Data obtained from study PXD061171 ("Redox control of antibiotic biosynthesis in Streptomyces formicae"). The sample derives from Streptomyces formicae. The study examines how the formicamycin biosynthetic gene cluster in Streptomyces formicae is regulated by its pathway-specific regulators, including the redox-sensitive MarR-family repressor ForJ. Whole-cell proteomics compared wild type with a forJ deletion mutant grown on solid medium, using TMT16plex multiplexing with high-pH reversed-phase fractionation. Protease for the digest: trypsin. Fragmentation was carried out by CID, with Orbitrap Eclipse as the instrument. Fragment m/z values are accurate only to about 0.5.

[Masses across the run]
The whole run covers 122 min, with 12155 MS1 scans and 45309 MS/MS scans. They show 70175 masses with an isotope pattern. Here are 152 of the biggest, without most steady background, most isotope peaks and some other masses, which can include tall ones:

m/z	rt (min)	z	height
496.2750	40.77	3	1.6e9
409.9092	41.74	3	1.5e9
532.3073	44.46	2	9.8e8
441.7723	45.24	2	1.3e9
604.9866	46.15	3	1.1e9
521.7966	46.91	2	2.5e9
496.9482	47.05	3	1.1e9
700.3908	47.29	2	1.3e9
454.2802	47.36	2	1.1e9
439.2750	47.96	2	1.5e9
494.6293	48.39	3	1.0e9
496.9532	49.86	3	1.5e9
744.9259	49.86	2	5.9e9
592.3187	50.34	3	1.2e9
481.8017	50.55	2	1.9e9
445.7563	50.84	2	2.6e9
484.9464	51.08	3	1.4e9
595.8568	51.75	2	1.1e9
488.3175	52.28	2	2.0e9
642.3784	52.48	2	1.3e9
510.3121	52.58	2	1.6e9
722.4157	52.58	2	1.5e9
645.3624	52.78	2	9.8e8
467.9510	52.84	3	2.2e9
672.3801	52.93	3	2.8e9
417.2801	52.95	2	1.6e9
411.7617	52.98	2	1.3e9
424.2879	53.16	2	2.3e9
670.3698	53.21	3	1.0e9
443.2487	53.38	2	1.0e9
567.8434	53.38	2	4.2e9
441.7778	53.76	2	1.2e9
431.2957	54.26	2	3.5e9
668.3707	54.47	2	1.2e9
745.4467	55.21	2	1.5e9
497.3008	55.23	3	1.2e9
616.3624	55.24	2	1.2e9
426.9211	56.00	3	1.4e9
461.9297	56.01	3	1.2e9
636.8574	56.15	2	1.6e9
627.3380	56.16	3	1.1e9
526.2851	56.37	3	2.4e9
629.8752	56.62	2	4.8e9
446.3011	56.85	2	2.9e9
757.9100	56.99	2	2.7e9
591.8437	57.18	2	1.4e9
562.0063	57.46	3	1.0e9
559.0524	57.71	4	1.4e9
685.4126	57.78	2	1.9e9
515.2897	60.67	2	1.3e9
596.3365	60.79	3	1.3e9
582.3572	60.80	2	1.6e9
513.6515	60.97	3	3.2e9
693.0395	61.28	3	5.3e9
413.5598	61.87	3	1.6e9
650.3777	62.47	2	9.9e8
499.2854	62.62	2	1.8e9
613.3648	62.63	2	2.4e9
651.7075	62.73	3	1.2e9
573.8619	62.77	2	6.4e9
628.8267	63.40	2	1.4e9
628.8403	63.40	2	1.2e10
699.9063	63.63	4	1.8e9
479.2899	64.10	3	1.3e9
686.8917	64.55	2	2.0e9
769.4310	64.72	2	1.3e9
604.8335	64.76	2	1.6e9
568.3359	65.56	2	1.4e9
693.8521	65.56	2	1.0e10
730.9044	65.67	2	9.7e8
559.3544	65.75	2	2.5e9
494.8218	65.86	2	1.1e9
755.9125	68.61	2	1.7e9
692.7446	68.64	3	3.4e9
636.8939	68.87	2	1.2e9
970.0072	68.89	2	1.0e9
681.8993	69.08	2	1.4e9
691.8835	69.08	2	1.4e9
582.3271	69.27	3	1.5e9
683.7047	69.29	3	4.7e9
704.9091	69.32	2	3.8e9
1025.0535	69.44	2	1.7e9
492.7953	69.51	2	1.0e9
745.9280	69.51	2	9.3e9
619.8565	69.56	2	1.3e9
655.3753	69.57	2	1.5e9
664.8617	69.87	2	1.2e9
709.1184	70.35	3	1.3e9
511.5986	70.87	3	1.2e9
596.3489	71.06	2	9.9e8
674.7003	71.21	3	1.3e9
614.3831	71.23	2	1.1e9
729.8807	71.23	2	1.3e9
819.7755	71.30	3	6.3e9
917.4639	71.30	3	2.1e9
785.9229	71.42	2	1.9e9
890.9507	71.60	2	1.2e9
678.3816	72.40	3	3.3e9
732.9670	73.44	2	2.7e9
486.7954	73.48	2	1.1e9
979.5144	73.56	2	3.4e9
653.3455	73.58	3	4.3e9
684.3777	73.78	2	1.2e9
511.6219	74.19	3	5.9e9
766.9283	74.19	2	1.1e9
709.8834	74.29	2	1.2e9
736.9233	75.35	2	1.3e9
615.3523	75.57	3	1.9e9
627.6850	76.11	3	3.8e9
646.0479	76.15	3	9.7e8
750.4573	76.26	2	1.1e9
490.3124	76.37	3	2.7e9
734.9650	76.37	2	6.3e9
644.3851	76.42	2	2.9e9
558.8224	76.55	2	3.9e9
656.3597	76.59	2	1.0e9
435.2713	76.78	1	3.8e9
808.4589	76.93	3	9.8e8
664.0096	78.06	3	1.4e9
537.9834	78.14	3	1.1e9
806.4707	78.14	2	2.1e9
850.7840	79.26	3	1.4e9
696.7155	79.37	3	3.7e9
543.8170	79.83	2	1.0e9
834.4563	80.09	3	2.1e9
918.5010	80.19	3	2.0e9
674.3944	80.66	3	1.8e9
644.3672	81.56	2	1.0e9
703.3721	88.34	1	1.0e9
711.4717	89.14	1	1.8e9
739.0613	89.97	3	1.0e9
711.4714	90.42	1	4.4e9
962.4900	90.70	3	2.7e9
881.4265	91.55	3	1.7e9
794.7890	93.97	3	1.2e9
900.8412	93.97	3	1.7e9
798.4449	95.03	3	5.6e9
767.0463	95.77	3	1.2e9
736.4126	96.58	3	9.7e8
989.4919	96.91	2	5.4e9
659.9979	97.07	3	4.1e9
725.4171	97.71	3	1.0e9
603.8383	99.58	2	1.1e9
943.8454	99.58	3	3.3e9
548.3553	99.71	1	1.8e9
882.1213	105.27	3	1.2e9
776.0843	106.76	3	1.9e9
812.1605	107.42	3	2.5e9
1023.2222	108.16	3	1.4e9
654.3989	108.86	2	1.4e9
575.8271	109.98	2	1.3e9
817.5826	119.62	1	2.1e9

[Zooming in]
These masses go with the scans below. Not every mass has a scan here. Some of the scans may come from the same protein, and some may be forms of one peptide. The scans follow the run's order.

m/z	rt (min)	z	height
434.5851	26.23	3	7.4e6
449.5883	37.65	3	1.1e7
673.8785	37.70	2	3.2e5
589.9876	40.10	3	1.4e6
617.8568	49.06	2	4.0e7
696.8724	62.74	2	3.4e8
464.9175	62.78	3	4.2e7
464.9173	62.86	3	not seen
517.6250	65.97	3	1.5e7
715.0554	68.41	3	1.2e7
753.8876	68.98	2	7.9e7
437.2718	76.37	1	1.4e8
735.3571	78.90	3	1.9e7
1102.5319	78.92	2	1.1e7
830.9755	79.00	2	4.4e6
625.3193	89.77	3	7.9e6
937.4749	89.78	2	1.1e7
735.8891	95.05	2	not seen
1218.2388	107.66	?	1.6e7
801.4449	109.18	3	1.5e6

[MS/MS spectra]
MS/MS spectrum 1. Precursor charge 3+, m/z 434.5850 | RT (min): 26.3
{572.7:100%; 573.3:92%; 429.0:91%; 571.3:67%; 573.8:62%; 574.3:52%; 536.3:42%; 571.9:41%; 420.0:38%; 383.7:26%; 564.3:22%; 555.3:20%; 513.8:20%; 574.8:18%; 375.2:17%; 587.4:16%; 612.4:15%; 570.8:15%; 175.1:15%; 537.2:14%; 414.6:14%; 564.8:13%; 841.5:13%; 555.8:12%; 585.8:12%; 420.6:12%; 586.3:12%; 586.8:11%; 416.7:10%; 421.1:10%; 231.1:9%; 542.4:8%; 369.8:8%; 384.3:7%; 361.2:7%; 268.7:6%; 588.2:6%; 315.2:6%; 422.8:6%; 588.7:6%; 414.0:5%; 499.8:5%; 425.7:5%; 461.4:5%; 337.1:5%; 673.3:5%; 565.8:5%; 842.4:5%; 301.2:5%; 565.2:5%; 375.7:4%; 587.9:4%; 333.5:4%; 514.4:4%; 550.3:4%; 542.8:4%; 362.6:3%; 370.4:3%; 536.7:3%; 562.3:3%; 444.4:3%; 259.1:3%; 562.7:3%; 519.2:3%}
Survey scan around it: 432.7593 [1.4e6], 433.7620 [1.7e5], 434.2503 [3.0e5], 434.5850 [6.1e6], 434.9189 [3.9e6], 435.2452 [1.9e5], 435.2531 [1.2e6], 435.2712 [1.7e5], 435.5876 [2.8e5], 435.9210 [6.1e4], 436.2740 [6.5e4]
Top hit: [TMTpro]-RPAHPYTR
Reliability: 99%
Source protein: Oligopeptide transport system permease protein OppB (KY5_5214, A0A291QF49)
Marked peaks: 175.1 [y1] | 536.3 [y4] | 268.7 [y4++] | 673.3 [y5] | 841.5 [y7] | 461.4 [b1] | 231.1 [b1++] | 383.7 [b4++] | 513.8 [b6++] | 564.3 [b7++] | 259.1 [y2-NH3] | 612.4 [b3-NH3] | 555.3 [b7-H2O++] | 429.0 [precursor-H2O+++] | 842.4 [y7 13C]

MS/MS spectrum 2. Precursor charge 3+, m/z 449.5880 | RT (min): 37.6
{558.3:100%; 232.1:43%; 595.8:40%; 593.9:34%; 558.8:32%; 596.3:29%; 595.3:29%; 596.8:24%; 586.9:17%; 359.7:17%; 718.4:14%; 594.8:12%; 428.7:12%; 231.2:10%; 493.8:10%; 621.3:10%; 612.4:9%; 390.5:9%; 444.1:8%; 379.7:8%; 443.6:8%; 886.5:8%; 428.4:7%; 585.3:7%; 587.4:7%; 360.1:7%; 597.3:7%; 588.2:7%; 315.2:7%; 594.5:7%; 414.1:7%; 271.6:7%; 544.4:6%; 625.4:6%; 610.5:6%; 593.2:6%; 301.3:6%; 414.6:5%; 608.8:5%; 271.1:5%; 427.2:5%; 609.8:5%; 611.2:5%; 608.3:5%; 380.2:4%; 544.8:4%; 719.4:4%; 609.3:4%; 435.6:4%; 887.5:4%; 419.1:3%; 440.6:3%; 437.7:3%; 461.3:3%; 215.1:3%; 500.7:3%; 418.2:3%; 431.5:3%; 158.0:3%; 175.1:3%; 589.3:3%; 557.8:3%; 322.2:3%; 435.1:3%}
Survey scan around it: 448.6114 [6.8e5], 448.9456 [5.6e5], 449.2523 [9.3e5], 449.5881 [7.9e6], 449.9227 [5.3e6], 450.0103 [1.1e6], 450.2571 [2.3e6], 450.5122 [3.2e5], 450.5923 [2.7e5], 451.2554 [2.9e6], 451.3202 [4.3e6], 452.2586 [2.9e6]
Top hit: [TMTpro]-RPAPPYEGR
Reliability: 99%
Source protein: Aminoglycoside phosphotransferase domain-containing protein (KY5_0106, A0A291Q0V7)
Marked peaks: 175.1 [y1] | 232.1 [y2] | 621.3 [y5] | 718.4 [y6] | 359.7 [y6++] | 886.5 [y8] | 461.3 [b1] | 231.2 [b1++] | 493.8 [b6++] | 586.9 [b8++] | 215.1 [y2-NH3] | 612.4 [b3-NH3] | 558.3 [b7++ or b2] | 719.4 [y6 13C] | 887.5 [y8 13C]

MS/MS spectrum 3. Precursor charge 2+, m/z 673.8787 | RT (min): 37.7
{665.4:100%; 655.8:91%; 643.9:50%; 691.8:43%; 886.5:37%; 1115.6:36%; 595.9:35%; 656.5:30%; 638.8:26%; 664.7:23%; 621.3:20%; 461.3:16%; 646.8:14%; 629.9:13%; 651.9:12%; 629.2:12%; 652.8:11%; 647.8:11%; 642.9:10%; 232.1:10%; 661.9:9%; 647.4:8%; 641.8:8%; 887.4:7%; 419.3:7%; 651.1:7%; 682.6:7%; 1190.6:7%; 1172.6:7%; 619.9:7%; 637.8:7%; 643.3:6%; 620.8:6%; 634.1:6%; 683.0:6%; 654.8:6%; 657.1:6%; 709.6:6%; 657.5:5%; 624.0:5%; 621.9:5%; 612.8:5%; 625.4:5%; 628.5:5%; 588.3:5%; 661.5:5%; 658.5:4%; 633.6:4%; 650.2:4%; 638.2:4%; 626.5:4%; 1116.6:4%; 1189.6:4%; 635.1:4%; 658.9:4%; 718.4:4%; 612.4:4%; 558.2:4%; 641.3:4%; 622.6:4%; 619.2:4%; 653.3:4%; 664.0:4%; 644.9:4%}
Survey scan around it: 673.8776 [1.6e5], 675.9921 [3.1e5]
Same neutral mass as scan 2, at another charge and at about the same time. Recurring here: that scan's b1, y2, y5, y6 and y8.
Top hit: [TMTpro]-RPAPPYEGR
Reliability: 95%
Source protein: Aminoglycoside phosphotransferase domain-containing protein (KY5_0106, A0A291Q0V7)
Marked peaks: 232.1 [y2] | 621.3 [y5] | 718.4 [y6] | 886.5 [y8] | 461.3 [b1] | 629.2 [b3] | 1115.6 [b7] | 1172.6 [b8] | 612.4 [b3-NH3] | 664.7 [precursor-H2O++] | 887.4 [y8 13C] | 1116.6 [b7 13C]

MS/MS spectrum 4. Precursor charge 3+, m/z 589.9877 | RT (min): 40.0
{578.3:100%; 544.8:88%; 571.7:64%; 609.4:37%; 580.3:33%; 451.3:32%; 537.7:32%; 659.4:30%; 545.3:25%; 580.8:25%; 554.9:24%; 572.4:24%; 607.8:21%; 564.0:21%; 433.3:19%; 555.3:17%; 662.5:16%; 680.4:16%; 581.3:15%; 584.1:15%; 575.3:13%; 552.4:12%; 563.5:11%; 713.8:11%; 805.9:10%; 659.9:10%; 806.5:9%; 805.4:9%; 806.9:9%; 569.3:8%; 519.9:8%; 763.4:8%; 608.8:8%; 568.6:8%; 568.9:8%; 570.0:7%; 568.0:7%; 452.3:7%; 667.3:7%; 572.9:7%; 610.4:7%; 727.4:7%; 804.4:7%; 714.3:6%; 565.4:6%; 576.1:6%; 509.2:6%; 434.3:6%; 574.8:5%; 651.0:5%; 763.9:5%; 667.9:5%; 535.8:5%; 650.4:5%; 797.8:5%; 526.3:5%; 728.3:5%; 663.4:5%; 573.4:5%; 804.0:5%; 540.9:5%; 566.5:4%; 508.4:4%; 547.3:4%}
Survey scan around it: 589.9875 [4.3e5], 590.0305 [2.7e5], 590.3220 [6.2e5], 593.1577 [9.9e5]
Top hit: [TMTpro]-GAPGSGGDNAAGTK[TMTpro]
Reliability: 90%
Source protein: D-alanyl-D-alanine carboxypeptidase (KY5_4949c, A0A291QEN1)
Marked peaks: 451.3 [y1] | 552.4 [y2] | 609.4 [y3] | 680.4 [y4] | 544.8 [b10++] | 580.3 [b11++] | 662.5 [y4-H2O] | 659.4 [b13++ or y12-H2O++] | 584.1 [precursor-H2O+++] | 610.4 [y3 13C]

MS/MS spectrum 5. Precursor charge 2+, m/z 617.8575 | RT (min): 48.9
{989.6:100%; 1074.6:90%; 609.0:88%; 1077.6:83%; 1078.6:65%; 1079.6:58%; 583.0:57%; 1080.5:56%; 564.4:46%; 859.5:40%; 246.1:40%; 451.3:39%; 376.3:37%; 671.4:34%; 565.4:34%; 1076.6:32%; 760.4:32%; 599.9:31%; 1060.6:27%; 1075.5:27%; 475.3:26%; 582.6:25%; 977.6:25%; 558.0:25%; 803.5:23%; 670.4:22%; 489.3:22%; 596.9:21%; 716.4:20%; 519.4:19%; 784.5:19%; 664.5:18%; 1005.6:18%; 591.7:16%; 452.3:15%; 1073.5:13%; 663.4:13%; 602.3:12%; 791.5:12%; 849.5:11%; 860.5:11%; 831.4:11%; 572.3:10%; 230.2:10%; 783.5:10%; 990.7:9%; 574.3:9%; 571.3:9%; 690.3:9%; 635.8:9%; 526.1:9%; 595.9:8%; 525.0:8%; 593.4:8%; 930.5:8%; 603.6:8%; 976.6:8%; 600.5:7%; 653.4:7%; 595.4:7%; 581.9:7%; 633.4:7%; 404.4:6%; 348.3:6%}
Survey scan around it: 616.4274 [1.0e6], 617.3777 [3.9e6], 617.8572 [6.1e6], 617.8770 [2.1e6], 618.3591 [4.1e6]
Top hit: unknown

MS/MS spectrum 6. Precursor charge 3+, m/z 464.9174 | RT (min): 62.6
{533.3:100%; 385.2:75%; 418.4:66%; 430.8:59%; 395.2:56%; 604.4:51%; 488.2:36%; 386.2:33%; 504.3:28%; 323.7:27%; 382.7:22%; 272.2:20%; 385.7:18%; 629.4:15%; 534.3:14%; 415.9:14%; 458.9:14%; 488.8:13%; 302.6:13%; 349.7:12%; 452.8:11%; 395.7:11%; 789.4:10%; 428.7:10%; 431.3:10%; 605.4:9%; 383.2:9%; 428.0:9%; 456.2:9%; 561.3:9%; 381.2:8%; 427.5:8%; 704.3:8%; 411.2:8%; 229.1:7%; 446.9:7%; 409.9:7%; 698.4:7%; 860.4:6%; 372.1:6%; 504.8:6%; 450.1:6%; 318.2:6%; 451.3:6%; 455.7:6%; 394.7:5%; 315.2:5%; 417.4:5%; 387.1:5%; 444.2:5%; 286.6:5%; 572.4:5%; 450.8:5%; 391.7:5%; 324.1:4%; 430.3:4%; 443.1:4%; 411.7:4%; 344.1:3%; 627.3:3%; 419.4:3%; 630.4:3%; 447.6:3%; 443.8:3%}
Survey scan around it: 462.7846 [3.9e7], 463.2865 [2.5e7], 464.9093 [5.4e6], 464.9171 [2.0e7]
Top hit: [TMTpro]-IPGGC[Carbamidomethyl]AFNPR
Reliability: 99%
Source protein: Oligopeptide transport system permease protein OppB (KY5_5214, A0A291QF49)
Marked peaks: 272.2 [y2] | 533.3 [y4] | 604.4 [y5] | 302.6 [y5++] | 382.7 [y6++] | 411.2 [y7++] | 488.2 [y9++] | 418.4 [b1] | 572.4 [b3] | 629.4 [b4] | 789.4 [b5] | 395.2 [b5++] | 860.4 [b6] | 430.8 [b6++] | 504.3 [b7++] | 561.3 [b8++] | 458.9 [precursor-H2O+++] | 419.4 [b1 13C] | 534.3 [y4 13C] | 605.4 [y5 13C] | 630.4 [b4 13C]

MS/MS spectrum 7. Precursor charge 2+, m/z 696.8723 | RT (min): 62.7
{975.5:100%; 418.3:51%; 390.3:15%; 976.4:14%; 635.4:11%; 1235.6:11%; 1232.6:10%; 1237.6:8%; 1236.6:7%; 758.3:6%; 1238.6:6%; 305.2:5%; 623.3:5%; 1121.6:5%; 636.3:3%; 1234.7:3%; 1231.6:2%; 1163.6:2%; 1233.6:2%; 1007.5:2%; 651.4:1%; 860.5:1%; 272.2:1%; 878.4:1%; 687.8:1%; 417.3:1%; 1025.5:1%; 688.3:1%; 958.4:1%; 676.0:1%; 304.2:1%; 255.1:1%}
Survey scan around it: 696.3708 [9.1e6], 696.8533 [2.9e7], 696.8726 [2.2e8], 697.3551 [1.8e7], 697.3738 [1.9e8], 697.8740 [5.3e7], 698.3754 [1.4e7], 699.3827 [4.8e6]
The same neutral mass as scan 6, at another charge and at about the same time. Shared peaks include that scan's b1, b6 and y2.
Top hit: [TMTpro]-IPGGC[Carbamidomethyl]AFNPR
Reliability: 99%
Source protein: Oligopeptide transport system permease protein OppB (KY5_5214, A0A291QF49)
Marked peaks: 272.2 [y2] | 975.5 [y9] | 418.3 [b1] | 860.5 [b6] | 1007.5 [b7] | 1121.6 [b8] | 390.3 [a1] | 976.4 [y9 13C]

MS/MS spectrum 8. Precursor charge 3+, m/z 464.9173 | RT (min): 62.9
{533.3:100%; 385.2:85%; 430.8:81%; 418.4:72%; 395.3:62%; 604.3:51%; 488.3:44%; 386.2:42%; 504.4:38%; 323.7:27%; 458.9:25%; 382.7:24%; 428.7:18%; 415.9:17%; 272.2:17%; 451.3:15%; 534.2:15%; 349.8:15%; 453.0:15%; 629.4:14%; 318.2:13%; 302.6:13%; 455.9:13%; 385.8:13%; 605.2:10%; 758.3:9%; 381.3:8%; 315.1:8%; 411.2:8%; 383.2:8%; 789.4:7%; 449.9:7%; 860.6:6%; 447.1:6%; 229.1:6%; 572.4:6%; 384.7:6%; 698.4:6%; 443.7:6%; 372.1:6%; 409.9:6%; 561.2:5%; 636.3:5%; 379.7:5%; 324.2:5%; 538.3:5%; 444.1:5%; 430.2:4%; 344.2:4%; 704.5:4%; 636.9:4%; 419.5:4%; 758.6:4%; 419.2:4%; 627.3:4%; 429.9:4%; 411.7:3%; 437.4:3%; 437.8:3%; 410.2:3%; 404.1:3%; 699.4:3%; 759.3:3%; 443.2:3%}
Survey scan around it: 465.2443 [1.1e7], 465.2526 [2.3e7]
Same neutral mass as scan 7, in a different charge state and at about the same time. The peaks in common include scan 7's b1, b6 and y2.
Top hit: [TMTpro]-IPGGC[Carbamidomethyl]AFNPR
Reliability: 99%
Source protein: Oligopeptide transport system permease protein OppB (KY5_5214, A0A291QF49)
Marked peaks: 272.2 [y2] | 386.2 [y3] | 533.3 [y4] | 604.3 [y5] | 302.6 [y5++] | 382.7 [y6++] | 411.2 [y7++] | 488.3 [y9++] | 418.4 [b1] | 572.4 [b3] | 629.4 [b4] | 315.1 [b4++] | 789.4 [b5] | 395.3 [b5++] | 860.6 [b6] | 430.8 [b6++] | 504.4 [b7++] | 561.2 [b8++] | 458.9 [precursor-H2O+++] | 534.2 [y4 13C] | 605.2 [y5 13C]

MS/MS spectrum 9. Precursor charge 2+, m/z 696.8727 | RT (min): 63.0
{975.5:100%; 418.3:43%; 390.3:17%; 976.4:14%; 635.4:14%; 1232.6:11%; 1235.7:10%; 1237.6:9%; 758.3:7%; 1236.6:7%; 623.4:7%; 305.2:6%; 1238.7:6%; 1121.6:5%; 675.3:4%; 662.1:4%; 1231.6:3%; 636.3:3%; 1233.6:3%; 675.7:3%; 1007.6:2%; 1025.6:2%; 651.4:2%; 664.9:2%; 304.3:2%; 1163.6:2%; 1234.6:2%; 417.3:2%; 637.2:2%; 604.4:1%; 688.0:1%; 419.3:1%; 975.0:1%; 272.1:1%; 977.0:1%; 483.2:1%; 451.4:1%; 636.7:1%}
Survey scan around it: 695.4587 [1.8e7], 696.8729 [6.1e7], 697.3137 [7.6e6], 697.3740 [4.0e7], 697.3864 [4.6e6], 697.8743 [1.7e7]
The same precursor as scan 7 and at about the same time. The peaks in common include that scan's b1, b7, b8 and y9.
Top hit: [TMTpro]-IPGGC[Carbamidomethyl]AFNPR
Reliability: 90%
Source protein: Oligopeptide transport system permease protein OppB (KY5_5214, A0A291QF49)
Marked peaks: 975.5 [y9] | 418.3 [b1] | 1007.6 [b7] | 1121.6 [b8] | 390.3 [a1] | 419.3 [b1 13C] | 976.4 [y9 13C]

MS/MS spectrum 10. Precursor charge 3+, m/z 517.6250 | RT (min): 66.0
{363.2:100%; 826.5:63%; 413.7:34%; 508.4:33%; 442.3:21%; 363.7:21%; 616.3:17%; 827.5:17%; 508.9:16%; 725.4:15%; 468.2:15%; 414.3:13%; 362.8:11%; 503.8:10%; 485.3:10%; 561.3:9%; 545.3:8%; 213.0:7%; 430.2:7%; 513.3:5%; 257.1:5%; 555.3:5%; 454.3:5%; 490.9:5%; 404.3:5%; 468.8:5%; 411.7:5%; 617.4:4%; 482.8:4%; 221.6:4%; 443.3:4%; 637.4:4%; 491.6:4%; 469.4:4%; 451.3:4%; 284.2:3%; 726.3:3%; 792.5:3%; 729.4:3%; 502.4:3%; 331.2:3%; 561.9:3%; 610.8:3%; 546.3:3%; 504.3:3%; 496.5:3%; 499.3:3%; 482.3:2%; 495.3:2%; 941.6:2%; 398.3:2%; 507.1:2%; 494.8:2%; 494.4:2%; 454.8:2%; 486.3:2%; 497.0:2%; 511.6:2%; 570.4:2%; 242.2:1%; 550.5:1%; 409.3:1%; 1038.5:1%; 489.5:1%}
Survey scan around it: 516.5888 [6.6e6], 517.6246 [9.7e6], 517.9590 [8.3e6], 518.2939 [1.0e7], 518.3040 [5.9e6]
Top hit: [TMTpro]-HAPDPLADVVGR
Reliability: 99%
Source protein: Transcriptional regulator, TetR family (KY5_4206c, A0A291QCM2)
Marked peaks: 331.2 [y3] | 430.2 [y4] | 545.3 [y5] | 616.3 [y6] | 729.4 [y7] | 826.5 [y8] | 413.7 [y8++] | 941.6 [y9] | 1038.5 [y10] | 555.3 [y11++] | 442.3 [b1] | 221.6 [b1++] | 513.3 [b2] | 257.1 [b2++] | 725.4 [b4] | 363.2 [b4++] | 411.7 [b5++] | 468.2 [b6++] | 503.8 [b7++] | 561.3 [b8++] | 610.8 [b9++] | 485.3 [a2] | 443.3 [b1 13C] | 617.4 [y6 13C] | 726.3 [b4 13C] | 827.5 [y8 13C]

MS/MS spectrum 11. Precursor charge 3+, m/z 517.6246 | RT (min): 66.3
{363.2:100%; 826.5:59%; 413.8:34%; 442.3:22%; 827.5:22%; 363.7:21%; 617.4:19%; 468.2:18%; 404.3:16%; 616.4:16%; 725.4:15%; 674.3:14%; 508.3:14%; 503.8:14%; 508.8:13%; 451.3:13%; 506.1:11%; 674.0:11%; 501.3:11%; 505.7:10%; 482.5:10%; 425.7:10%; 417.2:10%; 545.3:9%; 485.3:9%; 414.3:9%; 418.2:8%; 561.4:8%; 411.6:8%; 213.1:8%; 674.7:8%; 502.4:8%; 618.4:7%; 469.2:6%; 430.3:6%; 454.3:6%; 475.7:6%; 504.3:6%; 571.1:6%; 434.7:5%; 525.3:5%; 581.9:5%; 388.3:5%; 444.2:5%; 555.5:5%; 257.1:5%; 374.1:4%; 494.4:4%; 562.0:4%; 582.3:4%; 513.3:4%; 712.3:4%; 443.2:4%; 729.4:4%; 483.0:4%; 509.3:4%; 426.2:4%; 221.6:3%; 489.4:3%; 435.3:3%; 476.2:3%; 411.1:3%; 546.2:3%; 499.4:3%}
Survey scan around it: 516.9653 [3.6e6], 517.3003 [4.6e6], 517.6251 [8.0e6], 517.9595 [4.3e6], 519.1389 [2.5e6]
The same precursor as scan 10 and at about the same time. The peaks in common include scan 10's b8++, y4, y5, y6, y7, y8, y8++ and y11++.
Top hit: [TMTpro]-HAPDPLADVVGR
Reliability: 99%
Source protein: Transcriptional regulator, TetR family (KY5_4206c, A0A291QCM2)
Marked peaks: 430.3 [y4] | 545.3 [y5] | 616.4 [y6] | 729.4 [y7] | 826.5 [y8] | 413.8 [y8++] | 555.5 [y11++] | 442.3 [b1] | 513.3 [b2] | 725.4 [b4] | 363.2 [b4++] | 468.2 [b6++] | 503.8 [b7++] | 561.4 [b8++] | 485.3 [a2] | 443.2 [b1 13C] | 546.2 [y5 13C] | 827.5 [y8 13C]

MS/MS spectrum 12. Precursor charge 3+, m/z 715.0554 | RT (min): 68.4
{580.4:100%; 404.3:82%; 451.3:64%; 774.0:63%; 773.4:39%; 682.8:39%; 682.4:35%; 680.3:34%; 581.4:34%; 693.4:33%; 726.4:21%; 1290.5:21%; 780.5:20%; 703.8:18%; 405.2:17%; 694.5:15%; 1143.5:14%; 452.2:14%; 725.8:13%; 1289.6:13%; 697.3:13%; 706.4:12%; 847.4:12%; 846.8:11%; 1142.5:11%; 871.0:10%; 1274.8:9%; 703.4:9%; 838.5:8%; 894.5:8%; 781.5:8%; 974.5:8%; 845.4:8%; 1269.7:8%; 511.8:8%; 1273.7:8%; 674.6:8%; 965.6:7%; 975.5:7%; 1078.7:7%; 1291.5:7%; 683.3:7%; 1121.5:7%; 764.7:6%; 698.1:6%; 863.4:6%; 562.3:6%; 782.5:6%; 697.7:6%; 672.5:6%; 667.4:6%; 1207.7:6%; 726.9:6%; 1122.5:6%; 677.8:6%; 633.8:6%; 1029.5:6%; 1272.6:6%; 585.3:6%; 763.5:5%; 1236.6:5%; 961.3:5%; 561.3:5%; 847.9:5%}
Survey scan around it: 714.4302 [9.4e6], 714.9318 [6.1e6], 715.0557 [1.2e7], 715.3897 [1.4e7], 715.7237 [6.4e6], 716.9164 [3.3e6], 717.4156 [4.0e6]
Top hit: [TMTpro]-VPGTGEEFNQSLEK[TMTpro]
Reliability: 99%
Source protein: succinate dehydrogenase (KY5_7431, A0A291QL66)
Marked peaks: 451.3 [y1] | 580.4 [y2] | 693.4 [y3] | 780.5 [y4] | 511.8 [y6++] | 585.3 [y7++] | 404.3 [b1] | 845.4 [b6] | 974.5 [b7] | 1121.5 [b8] | 561.3 [b8++] | 682.8 [b10++] | 725.8 [b11++] | 847.4 [b13++] | 562.3 [y2-H2O] | 763.5 [y4-NH3] | 773.4 [b12-H2O++] | 405.2 [b1 13C] | 452.2 [y1 13C] | 581.4 [y2 13C] | 694.5 [y3 13C] | 781.5 [y4 13C]

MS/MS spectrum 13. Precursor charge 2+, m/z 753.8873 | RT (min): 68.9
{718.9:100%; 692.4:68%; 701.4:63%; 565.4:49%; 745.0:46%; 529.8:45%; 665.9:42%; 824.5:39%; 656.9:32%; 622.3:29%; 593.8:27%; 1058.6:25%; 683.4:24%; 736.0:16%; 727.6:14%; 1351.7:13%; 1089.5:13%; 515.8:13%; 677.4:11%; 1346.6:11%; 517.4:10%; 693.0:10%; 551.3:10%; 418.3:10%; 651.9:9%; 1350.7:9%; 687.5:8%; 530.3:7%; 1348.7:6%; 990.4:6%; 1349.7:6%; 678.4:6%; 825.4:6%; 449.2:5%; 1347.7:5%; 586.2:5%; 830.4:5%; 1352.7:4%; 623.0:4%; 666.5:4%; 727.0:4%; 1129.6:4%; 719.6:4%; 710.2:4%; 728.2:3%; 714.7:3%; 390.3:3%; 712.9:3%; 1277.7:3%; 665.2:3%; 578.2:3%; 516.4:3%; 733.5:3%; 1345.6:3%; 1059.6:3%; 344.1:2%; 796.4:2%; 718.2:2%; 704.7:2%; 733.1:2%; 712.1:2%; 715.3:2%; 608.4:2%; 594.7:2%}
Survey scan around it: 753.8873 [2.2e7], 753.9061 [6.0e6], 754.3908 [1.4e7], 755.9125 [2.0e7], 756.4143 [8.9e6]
Top hit: [TMTpro]-LVC[Carbamidomethyl]FPHAGGSAS
Reliability: 99%
Source protein: Putative thioesterase (KY5_7339, A0A291QLE5)
Marked peaks: 449.2 [y6] | 586.2 [y7] | 683.4 [y8] | 830.4 [y9] | 990.4 [y10] | 1089.5 [y11] | 418.3 [b1] | 517.4 [b2] | 677.4 [b3] | 824.5 [b4] | 1058.6 [b6] | 529.8 [b6++] | 1129.6 [b7] | 565.4 [b7++] | 593.8 [b8++] | 622.3 [b9++] | 665.9 [b10++] | 701.4 [b11++] | 390.3 [a1] | 745.0 [precursor-H2O++] | 678.4 [b3 13C] | 825.4 [b4 13C] | 1059.6 [b6 13C]

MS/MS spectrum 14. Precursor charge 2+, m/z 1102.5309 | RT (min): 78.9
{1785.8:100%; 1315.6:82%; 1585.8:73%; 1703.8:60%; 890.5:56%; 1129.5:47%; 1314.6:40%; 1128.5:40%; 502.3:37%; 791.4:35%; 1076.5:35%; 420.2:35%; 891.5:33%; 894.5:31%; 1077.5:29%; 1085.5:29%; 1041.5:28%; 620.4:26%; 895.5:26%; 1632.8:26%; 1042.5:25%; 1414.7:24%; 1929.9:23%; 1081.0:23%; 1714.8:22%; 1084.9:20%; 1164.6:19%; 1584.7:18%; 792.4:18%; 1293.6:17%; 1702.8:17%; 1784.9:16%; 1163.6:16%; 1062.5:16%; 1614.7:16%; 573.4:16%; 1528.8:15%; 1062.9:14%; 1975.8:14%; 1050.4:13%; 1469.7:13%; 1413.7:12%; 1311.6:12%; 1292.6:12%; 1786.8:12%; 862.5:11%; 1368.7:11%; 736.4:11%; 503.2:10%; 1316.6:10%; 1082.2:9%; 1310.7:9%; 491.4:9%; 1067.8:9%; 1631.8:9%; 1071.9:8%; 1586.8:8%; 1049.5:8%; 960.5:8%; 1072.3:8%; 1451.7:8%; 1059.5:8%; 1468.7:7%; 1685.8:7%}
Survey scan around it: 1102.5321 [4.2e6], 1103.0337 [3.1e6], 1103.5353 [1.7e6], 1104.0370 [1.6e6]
Top hit: [TMTpro]-DAEGNVWSFGTYAPETR
Reliability: 99%
Source protein: Glyoxalase family protein (KY5_1760, A0A291Q5G6)
Marked peaks: 502.3 [y4] | 573.4 [y5] | 736.4 [y6] | 894.5 [y8] | 1041.5 [y9] | 1128.5 [y10] | 1314.6 [y11] | 1413.7 [y12] | 1584.7 [y14] | 1784.9 [y16] | 420.2 [b1] | 491.4 [b2] | 620.4 [b3] | 791.4 [b5] | 890.5 [b6] | 1076.5 [b7] | 1163.6 [b8] | 1310.7 [b9] | 1468.7 [b11] | 1631.8 [b12] | 1702.8 [b13] | 1059.5 [b7-NH3] | 1292.6 [b9-H2O] | 1293.6 [b9-NH3] | 1451.7 [b11-NH3] | 1614.7 [b12-NH3] | 1685.8 [b13-NH3] | 862.5 [a6] | 503.2 [y4 13C] | 792.4 [b5 13C] | 891.5 [b6 13C] | 1077.5 [b7 13C]

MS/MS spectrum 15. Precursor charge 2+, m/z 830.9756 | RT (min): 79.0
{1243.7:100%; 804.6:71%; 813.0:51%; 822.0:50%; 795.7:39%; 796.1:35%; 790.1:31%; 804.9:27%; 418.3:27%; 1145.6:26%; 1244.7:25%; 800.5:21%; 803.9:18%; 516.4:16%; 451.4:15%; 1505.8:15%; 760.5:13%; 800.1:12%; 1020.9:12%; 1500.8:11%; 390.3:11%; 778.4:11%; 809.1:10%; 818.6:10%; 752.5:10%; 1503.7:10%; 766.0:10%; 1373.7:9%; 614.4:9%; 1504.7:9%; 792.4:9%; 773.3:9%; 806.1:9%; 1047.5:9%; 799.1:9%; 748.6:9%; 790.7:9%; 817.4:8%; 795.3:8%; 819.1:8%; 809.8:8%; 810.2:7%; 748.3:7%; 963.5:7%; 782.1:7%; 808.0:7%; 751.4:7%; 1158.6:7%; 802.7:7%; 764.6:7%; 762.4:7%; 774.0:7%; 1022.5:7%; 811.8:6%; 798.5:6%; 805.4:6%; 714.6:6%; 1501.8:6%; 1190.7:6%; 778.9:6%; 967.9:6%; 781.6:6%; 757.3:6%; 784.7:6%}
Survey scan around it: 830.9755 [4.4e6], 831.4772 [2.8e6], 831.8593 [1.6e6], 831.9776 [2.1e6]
Top hit: [TMTpro]-LPVSTEVDVELR
Reliability: 98%
Source protein: histidine kinase (KY5_2210, A0A291Q6Q2)
Marked peaks: 516.4 [y4] | 1047.5 [y9] | 1243.7 [y11] | 418.3 [b1] | 614.4 [b3] | 802.7 [b5] | 1145.6 [b8] | 1373.7 [b10] | 390.3 [a1] | 822.0 [precursor-H2O++]

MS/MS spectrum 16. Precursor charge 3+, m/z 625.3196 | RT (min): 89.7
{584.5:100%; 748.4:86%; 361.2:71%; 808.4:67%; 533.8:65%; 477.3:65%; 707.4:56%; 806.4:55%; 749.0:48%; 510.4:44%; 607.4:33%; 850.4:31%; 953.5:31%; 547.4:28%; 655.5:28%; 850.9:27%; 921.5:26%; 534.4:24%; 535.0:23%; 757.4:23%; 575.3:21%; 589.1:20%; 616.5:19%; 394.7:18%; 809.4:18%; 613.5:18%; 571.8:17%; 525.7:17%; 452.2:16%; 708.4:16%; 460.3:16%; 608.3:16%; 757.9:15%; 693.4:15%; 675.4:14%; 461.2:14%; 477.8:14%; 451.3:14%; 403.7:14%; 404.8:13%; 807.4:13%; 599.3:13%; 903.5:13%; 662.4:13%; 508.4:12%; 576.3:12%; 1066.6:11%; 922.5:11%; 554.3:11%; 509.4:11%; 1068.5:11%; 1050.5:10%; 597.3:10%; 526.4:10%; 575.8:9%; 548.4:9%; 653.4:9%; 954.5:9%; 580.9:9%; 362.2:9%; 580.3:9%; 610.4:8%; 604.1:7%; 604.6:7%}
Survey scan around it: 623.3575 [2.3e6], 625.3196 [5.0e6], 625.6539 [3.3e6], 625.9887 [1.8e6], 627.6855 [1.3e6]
Top hit: [TMTpro]-DGESLFLTC[Carbamidomethyl]SVWR
Reliability: 99%
Source protein: Single-stranded DNA-binding protein (KY5_4036c, A0A291QC54)
Marked peaks: 361.2 [y2] | 460.3 [y3] | 547.4 [y4] | 707.4 [y5] | 808.4 [y6] | 921.5 [y7] | 1068.5 [y8] | 693.4 [b4] | 806.4 [b5] | 953.5 [b6] | 1066.6 [b7] | 533.8 [b7++] | 584.5 [b8++] | 757.4 [b11++] | 850.4 [b12++] | 655.5 [b9-H2O++] | 748.4 [b11-H2O++] | 477.3 [b2 or b6++] | 362.2 [y2 13C] | 548.4 [y4 13C] | 708.4 [y5 13C] | 807.4 [b5 13C] | 809.4 [y6 13C] | 922.5 [y7 13C] | 954.5 [b6 13C]

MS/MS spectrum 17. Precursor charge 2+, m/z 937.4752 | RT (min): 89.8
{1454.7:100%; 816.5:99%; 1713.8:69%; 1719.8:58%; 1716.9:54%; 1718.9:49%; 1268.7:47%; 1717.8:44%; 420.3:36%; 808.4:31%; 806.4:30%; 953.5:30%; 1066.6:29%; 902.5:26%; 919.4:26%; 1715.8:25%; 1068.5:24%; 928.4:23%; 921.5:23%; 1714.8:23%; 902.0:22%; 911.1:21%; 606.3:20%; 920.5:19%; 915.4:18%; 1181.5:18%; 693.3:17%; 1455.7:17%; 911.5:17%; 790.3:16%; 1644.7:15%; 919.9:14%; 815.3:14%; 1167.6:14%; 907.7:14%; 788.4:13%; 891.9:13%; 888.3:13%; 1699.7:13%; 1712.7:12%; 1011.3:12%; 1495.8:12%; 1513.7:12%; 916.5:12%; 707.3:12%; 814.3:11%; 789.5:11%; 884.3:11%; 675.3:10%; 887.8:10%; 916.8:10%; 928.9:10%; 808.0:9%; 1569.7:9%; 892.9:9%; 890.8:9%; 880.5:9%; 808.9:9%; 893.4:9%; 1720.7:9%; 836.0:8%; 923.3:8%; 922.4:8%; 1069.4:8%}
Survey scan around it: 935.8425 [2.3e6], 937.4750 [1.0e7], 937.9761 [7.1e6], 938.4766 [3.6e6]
The same neutral mass as scan 16, at another charge and at about the same time. The peaks in common include that scan's b4, b5, b6, b7, y5, y6, y7 and y8.
Top hit: [TMTpro]-DGESLFLTC[Carbamidomethyl]SVWR
Reliability: 99%
Source protein: Single-stranded DNA-binding protein (KY5_4036c, A0A291QC54)
Marked peaks: 707.3 [y5] | 808.4 [y6] | 921.5 [y7] | 1068.5 [y8] | 1181.5 [y9] | 1268.7 [y10] | 1454.7 [y12] | 420.3 [b1] | 606.3 [b3] | 693.3 [b4] | 806.4 [b5] | 953.5 [b6] | 1066.6 [b7] | 1167.6 [b8] | 1513.7 [b11] | 1699.7 [b12] | 790.3 [y6-H2O] | 675.3 [b4-H2O] | 788.4 [b5-H2O] | 1495.8 [b11-H2O] | 928.4 [precursor-H2O++] | 922.4 [y7 13C] | 1069.4 [y8 13C] | 1455.7 [y12 13C]

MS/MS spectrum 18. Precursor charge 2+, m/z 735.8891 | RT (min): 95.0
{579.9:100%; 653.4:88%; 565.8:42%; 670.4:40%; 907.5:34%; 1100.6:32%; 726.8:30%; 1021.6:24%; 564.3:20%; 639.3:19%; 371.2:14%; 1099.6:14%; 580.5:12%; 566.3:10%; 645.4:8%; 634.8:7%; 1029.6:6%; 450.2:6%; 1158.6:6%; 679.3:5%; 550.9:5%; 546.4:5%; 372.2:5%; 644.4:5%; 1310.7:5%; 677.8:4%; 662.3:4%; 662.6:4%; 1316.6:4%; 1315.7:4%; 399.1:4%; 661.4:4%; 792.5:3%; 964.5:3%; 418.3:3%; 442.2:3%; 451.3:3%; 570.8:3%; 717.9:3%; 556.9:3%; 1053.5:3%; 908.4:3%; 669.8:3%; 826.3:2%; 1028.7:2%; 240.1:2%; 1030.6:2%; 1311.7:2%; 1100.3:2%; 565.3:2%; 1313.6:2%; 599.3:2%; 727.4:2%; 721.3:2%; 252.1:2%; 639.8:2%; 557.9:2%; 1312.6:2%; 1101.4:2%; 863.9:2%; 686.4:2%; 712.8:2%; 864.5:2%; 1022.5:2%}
Top hit: [TMTpro]-LQVFDGGHFF
Reliability: 99%
Source protein: Putative thioesterase (KY5_7339, A0A291QLE5)
Marked peaks: 450.2 [y3] | 564.3 [y5] | 679.3 [y6] | 1053.5 [y9] | 418.3 [b1] | 546.4 [b2] | 645.4 [b3] | 792.5 [b4] | 907.5 [b5] | 964.5 [b6] | 1021.6 [b7] | 1158.6 [b8] | 579.9 [b8++] | 653.4 [b9++] | 661.4 [y6-H2O] | 726.8 [precursor-H2O++] | 565.3 [y5 13C] | 908.4 [b5 13C] | 1022.5 [b7 13C]

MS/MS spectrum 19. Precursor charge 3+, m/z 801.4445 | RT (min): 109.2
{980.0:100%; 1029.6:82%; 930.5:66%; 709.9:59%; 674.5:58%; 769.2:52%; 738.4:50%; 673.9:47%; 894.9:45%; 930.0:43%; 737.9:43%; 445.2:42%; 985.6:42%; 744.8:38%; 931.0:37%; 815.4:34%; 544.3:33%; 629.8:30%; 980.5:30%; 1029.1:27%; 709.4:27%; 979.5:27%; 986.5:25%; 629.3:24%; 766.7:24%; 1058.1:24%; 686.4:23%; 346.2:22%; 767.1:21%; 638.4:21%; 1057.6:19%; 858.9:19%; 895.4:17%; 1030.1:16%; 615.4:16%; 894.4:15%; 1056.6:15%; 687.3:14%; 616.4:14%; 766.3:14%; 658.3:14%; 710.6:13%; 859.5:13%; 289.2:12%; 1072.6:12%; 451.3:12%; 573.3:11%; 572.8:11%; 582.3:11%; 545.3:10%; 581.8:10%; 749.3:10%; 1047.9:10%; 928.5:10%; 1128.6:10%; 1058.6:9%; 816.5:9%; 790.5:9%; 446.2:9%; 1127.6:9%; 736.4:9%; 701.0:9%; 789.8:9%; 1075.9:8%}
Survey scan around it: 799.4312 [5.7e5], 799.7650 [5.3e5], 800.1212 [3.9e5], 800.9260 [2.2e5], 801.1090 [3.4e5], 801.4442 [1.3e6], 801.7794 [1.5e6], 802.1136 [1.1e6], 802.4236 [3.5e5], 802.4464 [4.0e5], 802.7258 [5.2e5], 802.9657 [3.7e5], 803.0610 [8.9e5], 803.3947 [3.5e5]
Top hit: [TMTpro]-LVETAEQSLAAGIEAAVVGNR
Reliability: 99%
Source protein: Methionine aminopeptidase (map, A0A291QJN1)
Marked peaks: 289.2 [y2] | 346.2 [y3] | 445.2 [y4] | 544.3 [y5] | 615.4 [y6] | 686.4 [y7] | 815.4 [y8] | 928.5 [y9] | 985.6 [y10] | 1056.6 [y11] | 1127.6 [y12] | 673.9 [b10++] | 709.4 [b11++] | 738.4 [b12++] | 858.9 [b14++] | 894.9 [b15++] | 930.5 [b16++] | 980.0 [b17++] | 1029.6 [b18++] | 1057.6 [b19++ or b7-H2O] | 446.2 [y4 13C] | 545.3 [y5 13C] | 816.5 [y8 13C] | 986.5 [y10 13C]

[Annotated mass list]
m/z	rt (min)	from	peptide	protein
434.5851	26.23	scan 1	[TMTpro]-RPAHPYTR	Oligopeptide transport system permease protein OppB (A0A291QF49)
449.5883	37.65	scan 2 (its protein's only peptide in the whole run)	[TMTpro]-RPAPPYEGR	Aminoglycoside phosphotransferase domain-containing protein (A0A291Q0V7) (rests on one peptide)
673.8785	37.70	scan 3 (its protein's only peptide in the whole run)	[TMTpro]-RPAPPYEGR	Aminoglycoside phosphotransferase domain-containing protein (A0A291Q0V7) (rests on one peptide)
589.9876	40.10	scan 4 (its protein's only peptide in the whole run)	[TMTpro]-GAPGSGGDNAAGTK[TMTpro]	D-alanyl-D-alanine carboxypeptidase (A0A291QEN1) (rests on one peptide)
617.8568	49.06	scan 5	not assigned	-
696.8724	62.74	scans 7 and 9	[TMTpro]-IPGGC[Carbamidomethyl]AFNPR	Oligopeptide transport system permease protein OppB (A0A291QF49)
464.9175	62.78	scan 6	[TMTpro]-IPGGC[Carbamidomethyl]AFNPR	Oligopeptide transport system permease protein OppB (A0A291QF49)
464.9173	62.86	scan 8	[TMTpro]-IPGGC[Carbamidomethyl]AFNPR	Oligopeptide transport system permease protein OppB (A0A291QF49)
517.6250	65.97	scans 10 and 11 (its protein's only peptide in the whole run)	[TMTpro]-HAPDPLADVVGR	Transcriptional regulator, TetR family (A0A291QCM2) (rests on one peptide)
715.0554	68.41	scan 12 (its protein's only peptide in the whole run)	[TMTpro]-VPGTGEEFNQSLEK[TMTpro]	succinate dehydrogenase (A0A291QL66) (rests on one peptide)
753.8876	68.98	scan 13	[TMTpro]-LVC[Carbamidomethyl]FPHAGGSAS	Putative thioesterase (A0A291QLE5)
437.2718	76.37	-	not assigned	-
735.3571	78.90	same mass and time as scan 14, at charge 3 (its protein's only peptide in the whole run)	[TMTpro]-DAEGNVWSFGTYAPETR	Glyoxalase family protein (A0A291Q5G6) (rests on one peptide)
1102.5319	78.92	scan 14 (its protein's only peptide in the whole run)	[TMTpro]-DAEGNVWSFGTYAPETR	Glyoxalase family protein (A0A291Q5G6) (rests on one peptide)
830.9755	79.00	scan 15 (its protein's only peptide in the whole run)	[TMTpro]-LPVSTEVDVELR	histidine kinase (A0A291Q6Q2) (rests on one peptide)
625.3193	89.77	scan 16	[TMTpro]-DGESLFLTC[Carbamidomethyl]SVWR	Single-stranded DNA-binding protein (A0A291QC54)
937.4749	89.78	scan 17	[TMTpro]-DGESLFLTC[Carbamidomethyl]SVWR	Single-stranded DNA-binding protein (A0A291QC54)
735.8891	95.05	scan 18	[TMTpro]-LQVFDGGHFF	Putative thioesterase (A0A291QLE5)
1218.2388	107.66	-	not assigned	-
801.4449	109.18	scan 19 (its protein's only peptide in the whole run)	[TMTpro]-LVETAEQSLAAGIEAAVVGNR	map (rests on one peptide)

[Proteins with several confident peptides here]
- Scans 1, 6, 7, 8 and 9: 2 peptides of Oligopeptide transport system permease protein OppB (KY5_5214, A0A291QF49). These scans cover residues 266-273 and 302-311 of its 353 residues.
- Scans 13 and 18: 2 peptides of Putative thioesterase (KY5_7339, A0A291QLE5). These scans cover residues 24-35 and 220-229 of its 252 residues.